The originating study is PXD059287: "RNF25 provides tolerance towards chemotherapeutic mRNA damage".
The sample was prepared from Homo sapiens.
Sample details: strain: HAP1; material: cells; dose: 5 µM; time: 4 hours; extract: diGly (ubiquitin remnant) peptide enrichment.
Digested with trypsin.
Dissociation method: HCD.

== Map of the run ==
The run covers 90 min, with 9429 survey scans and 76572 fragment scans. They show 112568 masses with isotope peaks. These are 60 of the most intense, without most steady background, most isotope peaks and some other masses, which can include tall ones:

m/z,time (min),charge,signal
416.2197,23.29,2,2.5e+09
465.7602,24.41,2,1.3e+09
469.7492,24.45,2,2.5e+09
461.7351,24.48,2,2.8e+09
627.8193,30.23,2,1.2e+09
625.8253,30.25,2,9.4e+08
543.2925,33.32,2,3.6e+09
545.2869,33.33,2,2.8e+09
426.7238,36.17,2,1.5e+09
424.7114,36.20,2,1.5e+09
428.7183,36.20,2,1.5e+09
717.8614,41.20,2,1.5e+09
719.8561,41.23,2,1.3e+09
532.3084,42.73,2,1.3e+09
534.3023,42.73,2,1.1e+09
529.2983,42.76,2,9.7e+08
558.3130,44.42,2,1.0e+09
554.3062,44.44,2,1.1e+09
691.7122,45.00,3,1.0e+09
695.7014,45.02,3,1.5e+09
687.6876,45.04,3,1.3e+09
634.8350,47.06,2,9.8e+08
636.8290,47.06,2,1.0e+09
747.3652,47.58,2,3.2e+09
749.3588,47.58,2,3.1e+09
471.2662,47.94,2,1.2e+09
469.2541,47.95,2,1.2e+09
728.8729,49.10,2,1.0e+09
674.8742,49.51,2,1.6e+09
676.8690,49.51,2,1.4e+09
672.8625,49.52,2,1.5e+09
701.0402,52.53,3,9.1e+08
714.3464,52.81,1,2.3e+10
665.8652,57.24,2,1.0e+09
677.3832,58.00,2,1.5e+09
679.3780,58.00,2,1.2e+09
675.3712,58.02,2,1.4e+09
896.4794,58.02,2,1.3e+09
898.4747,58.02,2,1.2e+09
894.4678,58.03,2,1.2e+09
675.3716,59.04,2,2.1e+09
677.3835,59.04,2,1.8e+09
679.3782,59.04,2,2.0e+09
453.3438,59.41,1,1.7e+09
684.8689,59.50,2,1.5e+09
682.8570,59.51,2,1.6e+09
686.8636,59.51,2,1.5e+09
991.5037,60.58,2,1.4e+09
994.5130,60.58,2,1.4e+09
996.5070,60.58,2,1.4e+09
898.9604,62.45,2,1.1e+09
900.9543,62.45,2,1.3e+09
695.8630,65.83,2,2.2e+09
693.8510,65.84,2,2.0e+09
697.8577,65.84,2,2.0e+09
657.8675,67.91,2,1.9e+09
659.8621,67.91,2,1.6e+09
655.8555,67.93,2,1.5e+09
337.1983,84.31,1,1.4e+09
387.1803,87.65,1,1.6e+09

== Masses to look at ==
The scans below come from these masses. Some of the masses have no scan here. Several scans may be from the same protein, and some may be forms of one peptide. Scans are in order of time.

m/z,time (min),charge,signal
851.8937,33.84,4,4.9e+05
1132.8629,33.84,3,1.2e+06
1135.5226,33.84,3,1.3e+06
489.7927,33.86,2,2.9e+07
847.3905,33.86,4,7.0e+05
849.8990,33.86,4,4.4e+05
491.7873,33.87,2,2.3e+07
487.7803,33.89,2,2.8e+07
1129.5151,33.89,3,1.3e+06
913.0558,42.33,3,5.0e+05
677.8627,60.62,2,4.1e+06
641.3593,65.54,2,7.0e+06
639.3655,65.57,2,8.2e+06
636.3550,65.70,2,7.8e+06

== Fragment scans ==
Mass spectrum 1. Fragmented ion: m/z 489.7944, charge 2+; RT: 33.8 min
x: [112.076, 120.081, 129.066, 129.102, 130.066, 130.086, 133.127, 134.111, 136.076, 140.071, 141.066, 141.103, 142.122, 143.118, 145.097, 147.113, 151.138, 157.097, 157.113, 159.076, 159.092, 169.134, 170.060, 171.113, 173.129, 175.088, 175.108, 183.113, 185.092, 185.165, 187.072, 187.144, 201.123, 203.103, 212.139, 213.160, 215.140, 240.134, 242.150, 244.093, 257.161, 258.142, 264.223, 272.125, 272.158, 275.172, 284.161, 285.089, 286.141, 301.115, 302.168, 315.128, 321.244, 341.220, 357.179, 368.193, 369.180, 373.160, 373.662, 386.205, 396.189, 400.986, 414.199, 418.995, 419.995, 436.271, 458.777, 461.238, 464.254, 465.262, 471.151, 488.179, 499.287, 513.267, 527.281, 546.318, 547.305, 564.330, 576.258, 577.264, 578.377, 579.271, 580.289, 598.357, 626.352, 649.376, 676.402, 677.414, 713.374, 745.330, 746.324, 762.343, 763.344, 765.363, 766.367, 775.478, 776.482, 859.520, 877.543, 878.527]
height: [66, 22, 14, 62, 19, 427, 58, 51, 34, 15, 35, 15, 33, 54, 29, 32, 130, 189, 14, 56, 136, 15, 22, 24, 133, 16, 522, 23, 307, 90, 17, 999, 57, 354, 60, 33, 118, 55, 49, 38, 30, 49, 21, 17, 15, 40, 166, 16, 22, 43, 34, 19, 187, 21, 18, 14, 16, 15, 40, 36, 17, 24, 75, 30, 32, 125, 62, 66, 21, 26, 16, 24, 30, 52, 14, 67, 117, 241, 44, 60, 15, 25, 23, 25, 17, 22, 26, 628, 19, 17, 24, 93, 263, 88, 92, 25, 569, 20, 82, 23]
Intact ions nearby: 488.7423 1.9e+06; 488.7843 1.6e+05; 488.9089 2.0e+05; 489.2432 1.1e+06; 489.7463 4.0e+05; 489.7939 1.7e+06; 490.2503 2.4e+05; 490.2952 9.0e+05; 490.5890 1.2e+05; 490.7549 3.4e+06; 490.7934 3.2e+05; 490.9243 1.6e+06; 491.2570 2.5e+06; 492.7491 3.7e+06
What each peak is: 151.138 = y1, 264.223 = y2, 321.244 = y3, 436.271 = y4, 564.330 = y5, 677.414 = y6, 776.482 = y7, 203.103 = b2, 302.168 = b3, 133.127 = y1-H2O, 134.111 = y1-NH3, 546.318 = y5-H2O, 547.305 = y5-NH3, 859.520 = y8-H2O, 185.092 = b2-H2O, 284.161 = b3-H2O, 175.108 = a2, 143.118 = int GI-CO, 171.113 = int GI, 173.129 = int TV-CO, 183.113 = int TV-H2O, 185.165 = int VI-CO, 201.123 = int TV, 213.160 = int VI, 242.150 = int IQ, 244.093 = int QD, 286.141 = int DGI, 301.115 = int QDG, 341.220 = int VIQ, 357.179 = int IQD, 414.199 = int IQDG
Candidate: TTVIQDGIK(+4) (confidence 99%)
Protein: General transcription factor 3C polypeptide 1 (GTF3C1, Q12789)

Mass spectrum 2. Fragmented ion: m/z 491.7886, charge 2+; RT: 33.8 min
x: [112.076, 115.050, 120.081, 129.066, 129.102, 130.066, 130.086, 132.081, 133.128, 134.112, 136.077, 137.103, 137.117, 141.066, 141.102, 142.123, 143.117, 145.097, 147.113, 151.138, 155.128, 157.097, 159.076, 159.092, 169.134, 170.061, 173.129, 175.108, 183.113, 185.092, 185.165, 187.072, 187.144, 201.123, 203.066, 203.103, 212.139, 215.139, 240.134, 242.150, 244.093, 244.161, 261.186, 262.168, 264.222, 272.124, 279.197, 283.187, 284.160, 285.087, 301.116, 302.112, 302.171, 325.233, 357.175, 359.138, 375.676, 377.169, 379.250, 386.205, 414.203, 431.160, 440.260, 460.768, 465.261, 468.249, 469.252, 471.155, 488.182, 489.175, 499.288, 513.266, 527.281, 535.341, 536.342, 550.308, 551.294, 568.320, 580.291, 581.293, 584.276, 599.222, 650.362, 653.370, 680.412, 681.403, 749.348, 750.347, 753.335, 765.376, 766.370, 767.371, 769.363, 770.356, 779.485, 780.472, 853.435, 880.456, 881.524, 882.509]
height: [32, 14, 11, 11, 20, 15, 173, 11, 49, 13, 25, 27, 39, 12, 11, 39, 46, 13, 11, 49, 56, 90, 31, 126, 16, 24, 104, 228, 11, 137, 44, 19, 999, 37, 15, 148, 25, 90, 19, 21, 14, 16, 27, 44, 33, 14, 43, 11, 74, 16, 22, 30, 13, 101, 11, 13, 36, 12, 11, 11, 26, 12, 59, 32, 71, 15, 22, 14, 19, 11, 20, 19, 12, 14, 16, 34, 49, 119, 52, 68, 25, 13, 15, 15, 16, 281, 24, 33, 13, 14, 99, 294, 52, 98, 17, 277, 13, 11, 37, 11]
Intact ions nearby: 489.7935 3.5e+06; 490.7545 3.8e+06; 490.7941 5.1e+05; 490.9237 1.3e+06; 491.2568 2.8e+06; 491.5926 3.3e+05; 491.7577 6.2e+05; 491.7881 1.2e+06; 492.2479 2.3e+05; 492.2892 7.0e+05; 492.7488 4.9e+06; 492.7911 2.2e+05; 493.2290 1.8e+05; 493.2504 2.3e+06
Compared with scan 1, this peptide measures about 3.99 Da heavier. Shared peaks include scan 1's b2 and b3. Shifted by that mass: scan 1's y1 to 155.128, y3 to 325.233, y4 to 440.260, y5 to 568.320, y6 to 681.403.
What each peak is: 155.128 = y1, 325.233 = y3, 440.260 = y4, 568.320 = y5, 681.403 = y6, 780.472 = y7, 881.524 = y8, 203.103 = b2, 302.171 = b3, 137.117 = y1-H2O, 550.308 = y5-H2O, 551.294 = y5-NH3, 185.092 = b2-H2O, 284.160 = b3-H2O, 175.108 = a2, 301.116 = int QDG, 357.175 = int IQD
Candidate: TTVIQDGIK(+8) (confidence 99%)
Protein: General transcription factor 3C polypeptide 1 (GTF3C1, Q12789)

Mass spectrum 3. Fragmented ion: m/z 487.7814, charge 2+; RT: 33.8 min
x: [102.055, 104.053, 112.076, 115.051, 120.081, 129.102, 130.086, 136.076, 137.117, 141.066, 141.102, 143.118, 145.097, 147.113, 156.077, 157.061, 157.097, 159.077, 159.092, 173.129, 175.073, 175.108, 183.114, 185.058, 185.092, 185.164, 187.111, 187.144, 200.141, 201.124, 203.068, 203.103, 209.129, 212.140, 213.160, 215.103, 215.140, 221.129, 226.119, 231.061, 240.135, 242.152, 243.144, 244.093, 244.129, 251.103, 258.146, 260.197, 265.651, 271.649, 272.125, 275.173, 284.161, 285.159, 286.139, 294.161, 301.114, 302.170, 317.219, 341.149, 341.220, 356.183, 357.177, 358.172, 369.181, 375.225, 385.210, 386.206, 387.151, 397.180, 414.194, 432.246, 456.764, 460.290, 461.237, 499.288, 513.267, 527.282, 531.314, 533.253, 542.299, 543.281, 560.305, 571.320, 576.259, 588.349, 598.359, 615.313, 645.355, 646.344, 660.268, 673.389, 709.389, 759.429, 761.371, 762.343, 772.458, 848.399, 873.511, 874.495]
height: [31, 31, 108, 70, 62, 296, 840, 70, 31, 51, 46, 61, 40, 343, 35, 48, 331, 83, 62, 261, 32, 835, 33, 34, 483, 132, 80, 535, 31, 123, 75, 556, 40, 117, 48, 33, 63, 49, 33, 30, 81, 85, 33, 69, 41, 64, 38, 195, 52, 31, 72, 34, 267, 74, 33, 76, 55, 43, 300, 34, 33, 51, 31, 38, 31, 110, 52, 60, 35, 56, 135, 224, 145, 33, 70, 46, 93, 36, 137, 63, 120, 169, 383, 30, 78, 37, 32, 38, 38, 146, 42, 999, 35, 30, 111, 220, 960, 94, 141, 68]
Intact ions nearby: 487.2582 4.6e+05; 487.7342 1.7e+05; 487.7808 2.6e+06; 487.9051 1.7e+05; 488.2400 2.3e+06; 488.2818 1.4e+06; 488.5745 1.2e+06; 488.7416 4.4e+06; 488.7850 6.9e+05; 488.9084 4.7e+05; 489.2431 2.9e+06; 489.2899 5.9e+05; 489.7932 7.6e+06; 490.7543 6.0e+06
Against scan 1, this peptide measures about 4.03 Da lighter. Recurring here: scan 1's b2 and b3. Shifted by that mass: that scan's y1 to 147.113, y2 to 260.197, y3 to 317.219, y4 to 432.246, y5 to 560.305.
What each peak is: 147.113 = y1, 260.197 = y2, 317.219 = y3, 432.246 = y4, 560.305 = y5, 673.389 = y6, 772.458 = y7, 873.511 = y8, 203.103 = b2, 302.170 = b3, 129.102 = y1-H2O, 130.086 = y1-NH3, 542.299 = y5-H2O, 543.281 = y5-NH3, 271.649 = y5-H2O^2, 185.092 = b2-H2O, 284.161 = b3-H2O, 175.108 = a2, 173.129 = int TV-CO, 183.114 = int TV-H2O, 185.164 = int VI-CO, 201.124 = int TV, 213.160 = int VI, 242.152 = int IQ, 244.093 = int QD, 286.139 = int DGI, 301.114 = int QDG, 341.220 = int VIQ, 357.177 = int IQD
Candidate: TTVIQDGIK (confidence 99%)
Protein: General transcription factor 3C polypeptide 1 (GTF3C1, Q12789)

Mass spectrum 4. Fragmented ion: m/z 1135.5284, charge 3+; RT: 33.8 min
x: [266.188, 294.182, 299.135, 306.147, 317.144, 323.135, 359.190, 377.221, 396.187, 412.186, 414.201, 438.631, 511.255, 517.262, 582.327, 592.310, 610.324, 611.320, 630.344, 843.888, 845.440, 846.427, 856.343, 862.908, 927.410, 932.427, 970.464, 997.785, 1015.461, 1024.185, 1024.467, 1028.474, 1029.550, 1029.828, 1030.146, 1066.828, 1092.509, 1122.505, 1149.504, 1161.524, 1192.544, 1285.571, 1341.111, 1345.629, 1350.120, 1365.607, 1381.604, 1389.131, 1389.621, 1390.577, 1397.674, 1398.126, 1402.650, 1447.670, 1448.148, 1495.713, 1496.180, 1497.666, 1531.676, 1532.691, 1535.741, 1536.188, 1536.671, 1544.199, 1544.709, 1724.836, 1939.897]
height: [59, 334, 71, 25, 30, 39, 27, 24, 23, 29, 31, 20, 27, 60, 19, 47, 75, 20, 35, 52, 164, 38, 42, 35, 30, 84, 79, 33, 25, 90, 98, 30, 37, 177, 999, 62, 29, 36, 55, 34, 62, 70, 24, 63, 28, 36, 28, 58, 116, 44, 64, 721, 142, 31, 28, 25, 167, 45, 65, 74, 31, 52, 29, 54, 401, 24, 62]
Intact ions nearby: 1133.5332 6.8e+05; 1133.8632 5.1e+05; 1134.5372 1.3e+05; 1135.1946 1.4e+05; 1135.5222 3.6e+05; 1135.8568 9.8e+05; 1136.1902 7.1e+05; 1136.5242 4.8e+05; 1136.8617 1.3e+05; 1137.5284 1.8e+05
What each peak is: 359.190 = y3, 517.262 = y5, 630.344 = y6, 845.440 = y8, 1161.524 = y12, 1345.629 = y14, 1402.650 = y15, 1531.676 = y16, 1724.836 = y18, 862.908 = y18^2, 1939.897 = y20, 970.464 = y20^2, 1092.509 = y22^2, 1192.544 = y24^2, 1285.571 = y26^2, 1398.126 = y28^2, 1447.670 = y29^2, 1496.180 = y30^2, 1544.709 = y31^2, 1030.146 = y31^3, 317.144 = b3, 414.201 = b4, 511.255 = b5, 610.324 = b6, 1122.505 = b22^2, 1341.111 = y27-NH3^2, 1389.131 = y28-H2O^2, 1389.621 = y28-NH3^2, 1536.188 = y31-NH3^2, 299.135 = b3-H2O, 396.187 = b4-H2O, 592.310 = b6-H2O, 582.327 = a6, 294.182 = int PPV, 412.186 = int PQGE, 1532.691 = y16 isotope
Candidate: TSQPPVPQGEAEEDSQGK(+8)EGPSGSGDSQLSASSR(+10) (confidence 99%)
Protein: General transcription factor 3C polypeptide 1 (GTF3C1, Q12789)

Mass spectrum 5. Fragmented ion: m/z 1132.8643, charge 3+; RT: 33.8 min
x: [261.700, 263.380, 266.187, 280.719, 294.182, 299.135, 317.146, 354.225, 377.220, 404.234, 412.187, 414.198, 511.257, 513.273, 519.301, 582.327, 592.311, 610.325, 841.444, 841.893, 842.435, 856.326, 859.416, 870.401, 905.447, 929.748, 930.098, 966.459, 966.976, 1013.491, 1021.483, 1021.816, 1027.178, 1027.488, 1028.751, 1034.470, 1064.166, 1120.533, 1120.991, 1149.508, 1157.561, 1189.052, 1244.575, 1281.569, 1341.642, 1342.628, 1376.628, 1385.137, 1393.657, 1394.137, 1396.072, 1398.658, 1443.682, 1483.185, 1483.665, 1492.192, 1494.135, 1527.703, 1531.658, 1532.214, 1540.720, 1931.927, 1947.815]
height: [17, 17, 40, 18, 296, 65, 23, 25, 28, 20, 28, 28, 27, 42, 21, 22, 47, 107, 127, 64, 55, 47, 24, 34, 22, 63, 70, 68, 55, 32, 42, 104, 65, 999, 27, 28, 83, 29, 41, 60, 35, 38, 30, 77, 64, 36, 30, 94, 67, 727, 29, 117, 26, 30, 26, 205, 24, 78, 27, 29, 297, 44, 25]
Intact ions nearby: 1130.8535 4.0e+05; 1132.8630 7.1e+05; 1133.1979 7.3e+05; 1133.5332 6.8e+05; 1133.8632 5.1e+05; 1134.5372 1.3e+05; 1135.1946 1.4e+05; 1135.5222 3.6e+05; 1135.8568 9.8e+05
Compared with scan 4, the neutral mass is about 7.99 Da lighter. Recurring here: that scan's b3, b4, b5 and b6. Shifted by that mass, divided by the ion's charge: that scan's y20 to 1931.927, y20^2 to 966.459, y26^2 to 1281.569, y28^2 to 1394.137, y29^2 to 1443.682.
What each peak is: 513.273 = y5, 841.444 = y8, 1013.491 = y10, 1157.561 = y12, 1244.575 = y13, 1341.642 = y14, 1398.658 = y15, 1527.703 = y16, 1931.927 = y20, 966.459 = y20^2, 1281.569 = y26^2, 1394.137 = y28^2, 1443.682 = y29^2, 1492.192 = y30^2, 1540.720 = y31^2, 1027.488 = y31^3, 317.146 = b3, 414.198 = b4, 511.257 = b5, 610.325 = b6, 1021.483 = b10, 1120.533 = b22^2, 1385.137 = y28-H2O^2, 1483.185 = y30-H2O^2, 1483.665 = y30-NH3^2, 1532.214 = y31-NH3^2, 299.135 = b3-H2O, 592.311 = b6-H2O, 582.327 = a6, 294.182 = int PPV
Candidate: TSQPPVPQGEAEEDSQGK(+4)EGPSGSGDSQLSASSR(+6) (confidence 90%)
Protein: General transcription factor 3C polypeptide 1 (GTF3C1, Q12789)

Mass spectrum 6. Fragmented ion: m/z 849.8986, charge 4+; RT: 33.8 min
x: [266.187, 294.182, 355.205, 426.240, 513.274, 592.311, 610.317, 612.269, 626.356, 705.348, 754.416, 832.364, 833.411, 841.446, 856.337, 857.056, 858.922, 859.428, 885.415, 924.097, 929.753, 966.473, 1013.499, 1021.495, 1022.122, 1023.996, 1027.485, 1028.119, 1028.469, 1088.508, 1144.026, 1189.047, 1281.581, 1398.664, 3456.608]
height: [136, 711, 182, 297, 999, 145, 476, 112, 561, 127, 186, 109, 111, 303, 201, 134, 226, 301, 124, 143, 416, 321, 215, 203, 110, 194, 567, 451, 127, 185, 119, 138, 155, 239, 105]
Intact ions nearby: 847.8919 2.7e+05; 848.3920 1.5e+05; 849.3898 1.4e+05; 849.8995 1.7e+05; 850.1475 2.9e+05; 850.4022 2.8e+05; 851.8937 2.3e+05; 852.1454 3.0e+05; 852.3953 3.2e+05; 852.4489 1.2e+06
Same neutral mass as scan 5, at another charge and at about the same time. Recurring here: that scan's b10, y5, y8, y10, y15, y20^2, y26^2 and y31^3.
What each peak is: 355.205 = y3, 426.240 = y4, 513.274 = y5, 626.356 = y6, 754.416 = y7, 841.446 = y8, 1013.499 = y10, 1398.664 = y15, 858.922 = y18^2, 966.473 = y20^2, 1023.996 = y21^2, 1088.508 = y22^2, 1281.581 = y26^2, 929.753 = y28^3, 1027.485 = y31^3, 610.317 = b6, 1021.495 = b10, 1028.469 = b20^2, 1144.026 = y23-H2O^2, 592.311 = b6-H2O, 294.182 = int PPV, 859.428 = y18^2 isotope
Candidate: TSQPPVPQGEAEEDSQGK(+4)EGPSGSGDSQLSASSR(+6) (confidence 99%)
Protein: General transcription factor 3C polypeptide 1 (GTF3C1, Q12789)

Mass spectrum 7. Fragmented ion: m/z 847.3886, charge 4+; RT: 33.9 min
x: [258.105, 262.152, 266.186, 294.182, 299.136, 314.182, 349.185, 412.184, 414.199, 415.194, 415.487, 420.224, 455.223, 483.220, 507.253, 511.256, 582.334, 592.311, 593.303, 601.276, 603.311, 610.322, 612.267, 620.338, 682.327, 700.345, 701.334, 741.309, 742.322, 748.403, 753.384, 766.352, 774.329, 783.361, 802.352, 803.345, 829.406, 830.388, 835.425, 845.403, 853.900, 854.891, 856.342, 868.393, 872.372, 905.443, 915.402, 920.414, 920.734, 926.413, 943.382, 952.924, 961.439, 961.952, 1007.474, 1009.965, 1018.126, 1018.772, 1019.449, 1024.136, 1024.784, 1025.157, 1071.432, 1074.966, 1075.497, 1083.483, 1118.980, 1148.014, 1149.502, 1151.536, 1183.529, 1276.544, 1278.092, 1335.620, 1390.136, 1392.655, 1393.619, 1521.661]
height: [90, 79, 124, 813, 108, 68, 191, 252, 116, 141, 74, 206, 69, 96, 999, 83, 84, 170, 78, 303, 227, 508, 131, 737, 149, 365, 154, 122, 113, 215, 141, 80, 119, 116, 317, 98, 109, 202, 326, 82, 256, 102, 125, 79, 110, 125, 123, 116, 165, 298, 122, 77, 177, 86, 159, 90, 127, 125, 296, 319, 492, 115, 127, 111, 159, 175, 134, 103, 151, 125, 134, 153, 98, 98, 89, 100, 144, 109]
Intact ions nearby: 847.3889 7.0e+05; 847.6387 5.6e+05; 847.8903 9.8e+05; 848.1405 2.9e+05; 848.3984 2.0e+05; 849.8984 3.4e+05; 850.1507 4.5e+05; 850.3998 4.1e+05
Compared with scan 6, the neutral mass is about 10.04 Da lighter. Recurring here: scan 6's b6. Shifted by that mass, divided by the ion's charge: scan 6's y18^2 to 853.900, y20^2 to 961.439, y22^2 to 1083.483, y28^3 to 926.413, y31^3 to 1024.136.
What each peak is: 262.152 = y2, 349.185 = y3, 420.224 = y4, 507.253 = y5, 620.338 = y6, 748.403 = y7, 1007.474 = y10, 1151.536 = y12, 1335.620 = y14, 1392.655 = y15, 1521.661 = y16, 853.900 = y18^2, 961.439 = y20^2, 1083.483 = y22^2, 1148.014 = y23^2, 1183.529 = y24^2, 926.413 = y28^3, 1024.136 = y31^3, 414.199 = b4, 511.256 = b5, 610.322 = b6, 835.425 = b8, 1276.544 = b26^2, 603.311 = y6-NH3, 845.403 = y18-NH3^2, 952.924 = y20-NH3^2, 1009.965 = y21-H2O^2, 1074.966 = y22-NH3^2, 299.136 = b3-H2O, 592.311 = b6-H2O, 593.303 = b6-NH3, 1075.497 = b11-NH3, 294.182 = int PPV, 314.182 = int QGK, 412.184 = int PQGE, 483.220 = int PQGEA, 612.267 = int PQGEAE
Candidate: TSQPPVPQGEAEEDSQGKEGPSGSGDSQLSASSR (confidence 99%)
Protein: General transcription factor 3C polypeptide 1 (GTF3C1, Q12789)

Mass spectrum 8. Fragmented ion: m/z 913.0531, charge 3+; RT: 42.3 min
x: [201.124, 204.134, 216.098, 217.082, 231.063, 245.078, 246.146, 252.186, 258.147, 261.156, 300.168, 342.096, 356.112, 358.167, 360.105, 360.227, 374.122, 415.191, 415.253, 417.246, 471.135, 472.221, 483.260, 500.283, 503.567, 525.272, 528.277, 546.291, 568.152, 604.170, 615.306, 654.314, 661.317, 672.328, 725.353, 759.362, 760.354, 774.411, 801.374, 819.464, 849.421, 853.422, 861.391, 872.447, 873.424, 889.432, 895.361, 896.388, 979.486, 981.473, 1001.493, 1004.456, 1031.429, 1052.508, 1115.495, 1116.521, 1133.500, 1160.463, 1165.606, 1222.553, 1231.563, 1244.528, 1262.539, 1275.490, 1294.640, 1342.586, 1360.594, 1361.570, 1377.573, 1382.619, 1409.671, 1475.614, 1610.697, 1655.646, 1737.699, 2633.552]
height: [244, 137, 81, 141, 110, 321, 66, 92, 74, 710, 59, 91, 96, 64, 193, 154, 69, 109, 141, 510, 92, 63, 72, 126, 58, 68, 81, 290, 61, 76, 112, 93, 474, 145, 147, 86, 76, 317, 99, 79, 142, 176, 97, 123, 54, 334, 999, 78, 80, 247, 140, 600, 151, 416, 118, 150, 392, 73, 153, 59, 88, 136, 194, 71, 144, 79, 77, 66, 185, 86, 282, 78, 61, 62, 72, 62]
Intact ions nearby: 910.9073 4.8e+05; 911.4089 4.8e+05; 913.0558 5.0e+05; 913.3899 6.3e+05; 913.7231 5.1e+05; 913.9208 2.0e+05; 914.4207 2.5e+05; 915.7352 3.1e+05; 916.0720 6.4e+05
What each peak is: 204.134 = y2, 261.156 = y3, 360.227 = y4, 417.246 = y5, 546.291 = y6, 661.317 = y7, 774.411 = y8, 889.432 = y9, 1004.456 = y10, 1133.500 = y11, 1262.539 = y12, 1377.573 = y13, 201.124 = b2, 258.147 = b3, 500.283 = b4, 615.306 = b5, 672.328 = b6, 759.362 = b7, 872.447 = b8, 1001.493 = b9, 1116.521 = b10, 1231.563 = b11, 1360.594 = b12, 1475.614 = b13, 528.277 = y6-H2O, 1115.495 = y11-H2O, 1244.528 = y12-H2O, 483.260 = b4-NH3, 654.314 = b6-H2O, 1342.586 = b12-H2O, 217.082 = int ED-CO, 231.063 = int DD, 245.078 = int ED, 300.168 = int GK(gg), 342.096 = int EDD-H2O, 356.112 = int EDE-H2O, 360.105 = int EDD, 374.122 = int EDE, 415.191 = int GK(gg)D
Candidate: SLGK(gg)DGSLEDDEDEEDDLDEGVGGK (confidence 99%)
Protein: General transcription factor 3C polypeptide 1 (GTF3C1, Q12789)

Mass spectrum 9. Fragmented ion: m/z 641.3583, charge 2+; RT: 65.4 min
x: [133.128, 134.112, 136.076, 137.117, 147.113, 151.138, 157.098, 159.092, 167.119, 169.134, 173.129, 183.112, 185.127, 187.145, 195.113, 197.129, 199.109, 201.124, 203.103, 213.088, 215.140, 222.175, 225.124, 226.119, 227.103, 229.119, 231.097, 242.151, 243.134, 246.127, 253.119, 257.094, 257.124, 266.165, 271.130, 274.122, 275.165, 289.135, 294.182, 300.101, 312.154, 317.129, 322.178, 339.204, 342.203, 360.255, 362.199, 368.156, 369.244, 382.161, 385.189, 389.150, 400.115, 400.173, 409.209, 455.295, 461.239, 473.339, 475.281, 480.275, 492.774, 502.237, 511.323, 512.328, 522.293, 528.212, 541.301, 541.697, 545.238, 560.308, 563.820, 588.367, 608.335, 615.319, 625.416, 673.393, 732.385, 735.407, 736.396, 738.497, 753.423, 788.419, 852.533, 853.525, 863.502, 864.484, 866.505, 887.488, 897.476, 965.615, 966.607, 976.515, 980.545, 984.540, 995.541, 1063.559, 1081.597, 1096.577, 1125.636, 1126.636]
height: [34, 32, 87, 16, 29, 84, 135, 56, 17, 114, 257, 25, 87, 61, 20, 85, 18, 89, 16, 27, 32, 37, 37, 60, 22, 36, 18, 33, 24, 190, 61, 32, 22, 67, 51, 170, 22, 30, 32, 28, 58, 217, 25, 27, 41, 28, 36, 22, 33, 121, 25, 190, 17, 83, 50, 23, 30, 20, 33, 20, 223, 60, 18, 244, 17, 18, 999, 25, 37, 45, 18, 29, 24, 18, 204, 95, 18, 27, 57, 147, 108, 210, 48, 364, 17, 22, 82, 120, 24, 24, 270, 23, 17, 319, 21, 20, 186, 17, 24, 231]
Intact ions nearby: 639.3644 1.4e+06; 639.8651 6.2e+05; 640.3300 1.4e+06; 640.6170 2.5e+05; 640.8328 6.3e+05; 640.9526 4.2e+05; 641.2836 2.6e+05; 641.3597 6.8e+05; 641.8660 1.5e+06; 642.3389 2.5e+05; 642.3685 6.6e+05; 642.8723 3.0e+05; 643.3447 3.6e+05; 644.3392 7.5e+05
What each peak is: 185.127 = y1, 461.239 = y3, 560.308 = y4, 673.393 = y5, 788.419 = y6, 887.488 = y7, 984.540 = y8, 492.774 = y8^2, 1081.597 = y9, 541.301 = y9^2, 201.124 = b2, 167.119 = y1-H2O, 183.112 = b2-H2O, 173.129 = a2, 294.182 = int VPP, 312.154 = int PVD, 409.209 = int PPVD, 522.293 = int PPVDI
Candidate: TVPPVDIVFER(+10) (confidence 99%)
Protein: General transcription factor 3C polypeptide 1 (GTF3C1, Q12789)

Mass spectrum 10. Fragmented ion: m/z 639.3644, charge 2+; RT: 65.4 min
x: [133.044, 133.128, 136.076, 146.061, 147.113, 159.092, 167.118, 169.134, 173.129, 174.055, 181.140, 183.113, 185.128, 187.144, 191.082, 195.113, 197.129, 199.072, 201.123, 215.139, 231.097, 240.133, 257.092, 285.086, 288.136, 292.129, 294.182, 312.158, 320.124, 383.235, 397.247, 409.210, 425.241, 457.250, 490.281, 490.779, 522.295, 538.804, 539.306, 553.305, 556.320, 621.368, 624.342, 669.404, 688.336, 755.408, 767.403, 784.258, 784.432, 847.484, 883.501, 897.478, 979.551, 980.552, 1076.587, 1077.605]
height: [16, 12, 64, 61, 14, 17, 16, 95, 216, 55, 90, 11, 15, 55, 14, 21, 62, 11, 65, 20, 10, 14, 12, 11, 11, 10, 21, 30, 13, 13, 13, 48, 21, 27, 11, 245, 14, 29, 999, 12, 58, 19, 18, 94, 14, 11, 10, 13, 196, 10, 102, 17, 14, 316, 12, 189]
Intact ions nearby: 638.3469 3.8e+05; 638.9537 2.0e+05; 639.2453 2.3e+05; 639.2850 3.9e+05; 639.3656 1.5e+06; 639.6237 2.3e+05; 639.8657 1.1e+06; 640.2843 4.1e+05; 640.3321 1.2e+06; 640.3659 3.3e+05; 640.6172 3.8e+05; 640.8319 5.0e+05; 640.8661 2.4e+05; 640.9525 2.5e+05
Relative to scan 9, the neutral mass is about 3.99 Da lighter. Recurring here: scan 9's b2. Shifted by that mass: scan 9's y1 to 181.140, y3 to 457.250, y4 to 556.320, y5 to 669.404, y6 to 784.432.
What each peak is: 181.140 = y1, 457.250 = y3, 556.320 = y4, 669.404 = y5, 784.432 = y6, 883.501 = y7, 980.552 = y8, 490.779 = y8^2, 1077.605 = y9, 539.306 = y9^2, 201.123 = b2, 767.403 = y6-NH3, 183.113 = b2-H2O, 173.129 = a2, 167.118 = int PP-CO, 169.134 = int VP-CO, 195.113 = int PP, 197.129 = int VP, 294.182 = int VPP, 312.158 = int PVD, 409.210 = int PPVD, 425.241 = int PVDI, 522.295 = int PPVDI
Candidate: TVPPVDIVFER(+6) (confidence 99%)
Protein: General transcription factor 3C polypeptide 1 (GTF3C1, Q12789)

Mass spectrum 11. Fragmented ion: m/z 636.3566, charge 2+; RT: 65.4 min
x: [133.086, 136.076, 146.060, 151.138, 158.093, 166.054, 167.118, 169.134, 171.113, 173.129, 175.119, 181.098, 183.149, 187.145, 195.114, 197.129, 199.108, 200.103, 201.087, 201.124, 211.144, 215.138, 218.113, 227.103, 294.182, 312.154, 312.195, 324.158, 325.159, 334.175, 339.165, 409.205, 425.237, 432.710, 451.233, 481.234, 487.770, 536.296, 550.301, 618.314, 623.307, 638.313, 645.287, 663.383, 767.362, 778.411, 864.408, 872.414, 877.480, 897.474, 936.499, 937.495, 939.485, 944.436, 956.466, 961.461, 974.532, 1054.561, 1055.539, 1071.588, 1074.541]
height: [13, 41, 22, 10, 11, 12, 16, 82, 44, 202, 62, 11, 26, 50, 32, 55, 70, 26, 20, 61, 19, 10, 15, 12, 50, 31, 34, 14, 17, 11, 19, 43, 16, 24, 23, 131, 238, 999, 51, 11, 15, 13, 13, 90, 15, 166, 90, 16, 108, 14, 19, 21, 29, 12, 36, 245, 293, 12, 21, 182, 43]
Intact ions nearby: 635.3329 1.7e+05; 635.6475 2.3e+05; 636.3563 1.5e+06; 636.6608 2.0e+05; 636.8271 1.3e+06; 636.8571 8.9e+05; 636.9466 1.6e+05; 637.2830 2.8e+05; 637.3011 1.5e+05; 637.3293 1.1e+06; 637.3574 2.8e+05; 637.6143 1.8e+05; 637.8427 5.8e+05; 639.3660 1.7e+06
Relative to scan 10, this peptide measures about 6.02 Da lighter. Recurring here: that scan's b2. Moved by the same mass: that scan's y1 to 175.119, y3 to 451.233, y4 to 550.301, y5 to 663.383, y6 to 778.411.
What each peak is: 175.119 = y1, 451.233 = y3, 550.301 = y4, 663.383 = y5, 778.411 = y6, 877.480 = y7, 974.532 = y8, 487.770 = y8^2, 1071.588 = y9, 536.296 = y9^2, 201.124 = b2, 158.093 = y1-NH3, 1054.561 = y9-NH3, 173.129 = a2, 167.118 = int PP-CO, 169.134 = int VP-CO, 195.114 = int PP, 197.129 = int VP, 294.182 = int VPP, 312.154 = int PVD, 425.237 = int PVDI
Candidate: TVPPVDIVFER (confidence 99%)
Protein: General transcription factor 3C polypeptide 1 (GTF3C1, Q12789)

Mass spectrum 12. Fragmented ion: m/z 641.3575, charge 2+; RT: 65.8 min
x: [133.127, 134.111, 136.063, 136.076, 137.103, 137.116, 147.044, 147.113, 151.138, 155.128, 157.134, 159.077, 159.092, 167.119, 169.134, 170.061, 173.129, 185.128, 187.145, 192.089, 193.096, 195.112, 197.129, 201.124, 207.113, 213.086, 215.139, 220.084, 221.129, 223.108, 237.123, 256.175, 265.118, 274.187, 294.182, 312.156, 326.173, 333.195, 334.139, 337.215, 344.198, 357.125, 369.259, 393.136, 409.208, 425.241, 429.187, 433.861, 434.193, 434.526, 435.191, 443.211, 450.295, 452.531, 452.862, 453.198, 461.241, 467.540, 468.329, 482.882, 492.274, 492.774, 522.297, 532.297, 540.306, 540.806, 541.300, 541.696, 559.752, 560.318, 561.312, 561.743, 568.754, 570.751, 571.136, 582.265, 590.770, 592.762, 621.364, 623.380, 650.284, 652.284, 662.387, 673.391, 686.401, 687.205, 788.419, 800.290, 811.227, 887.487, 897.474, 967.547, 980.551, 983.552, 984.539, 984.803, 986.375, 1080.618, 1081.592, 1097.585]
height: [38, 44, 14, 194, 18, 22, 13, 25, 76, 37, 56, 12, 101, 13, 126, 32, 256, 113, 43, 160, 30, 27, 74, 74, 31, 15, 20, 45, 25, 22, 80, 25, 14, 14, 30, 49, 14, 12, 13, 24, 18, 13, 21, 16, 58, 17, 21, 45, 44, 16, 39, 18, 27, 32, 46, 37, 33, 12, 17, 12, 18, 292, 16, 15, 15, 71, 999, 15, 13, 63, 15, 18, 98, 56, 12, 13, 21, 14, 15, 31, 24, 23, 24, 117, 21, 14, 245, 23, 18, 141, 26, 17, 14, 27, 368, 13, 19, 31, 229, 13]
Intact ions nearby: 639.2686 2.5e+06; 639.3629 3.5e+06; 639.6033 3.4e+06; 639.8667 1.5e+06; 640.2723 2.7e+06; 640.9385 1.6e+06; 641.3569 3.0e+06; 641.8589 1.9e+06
The same precursor as scan 9 and at about the same time. Recurring here: that scan's y3, y5, y6, y7, y8, y8^2, y9 and y9^2.
What each peak is: 185.128 = y1, 461.241 = y3, 673.391 = y5, 788.419 = y6, 887.487 = y7, 984.539 = y8, 492.774 = y8^2, 1081.592 = y9, 541.300 = y9^2, 201.124 = b2, 1097.585 = b10, 167.119 = y1-H2O, 532.297 = y9-H2O^2, 173.129 = a2, 169.134 = int VP-CO, 195.112 = int PP, 197.129 = int VP, 294.182 = int VPP, 312.156 = int PVD, 409.208 = int PPVD, 425.241 = int PVDI, 621.364 = int PPVDIV
Candidate: TVPPVDIVFER(+10) (confidence 99%)
Protein: General transcription factor 3C polypeptide 1 (GTF3C1, Q12789)

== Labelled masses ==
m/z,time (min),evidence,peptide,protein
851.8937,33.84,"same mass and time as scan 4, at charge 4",TSQPPVPQGEAEEDSQGK(+8)EGPSGSGDSQLSASSR(+10),GTF3C1
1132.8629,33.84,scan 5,TSQPPVPQGEAEEDSQGK(+4)EGPSGSGDSQLSASSR(+6),GTF3C1
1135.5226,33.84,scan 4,TSQPPVPQGEAEEDSQGK(+8)EGPSGSGDSQLSASSR(+10),GTF3C1
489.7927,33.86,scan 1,TTVIQDGIK(+4),GTF3C1
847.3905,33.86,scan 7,TSQPPVPQGEAEEDSQGKEGPSGSGDSQLSASSR,GTF3C1
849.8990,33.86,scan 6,TSQPPVPQGEAEEDSQGK(+4)EGPSGSGDSQLSASSR(+6),GTF3C1
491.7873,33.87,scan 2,TTVIQDGIK(+8),GTF3C1
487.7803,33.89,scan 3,TTVIQDGIK,GTF3C1
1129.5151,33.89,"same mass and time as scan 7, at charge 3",TSQPPVPQGEAEEDSQGKEGPSGSGDSQLSASSR,GTF3C1
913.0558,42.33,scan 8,SLGK(gg)DGSLEDDEDEEDDLDEGVGGK,GTF3C1
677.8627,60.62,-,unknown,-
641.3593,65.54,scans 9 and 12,TVPPVDIVFER(+10),GTF3C1
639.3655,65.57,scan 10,TVPPVDIVFER(+6),GTF3C1
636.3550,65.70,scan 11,TVPPVDIVFER,GTF3C1

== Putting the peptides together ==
- Scans 1, 2, 3, 4, 5, 6, 7, 8, 9, 10, 11 and 12: 4 peptides of General transcription factor 3C polypeptide 1 (GTF3C1, Q12789). These scans cover residues 356-366, 677-685, 725-758 and 1605-1629 of its 2109 residues.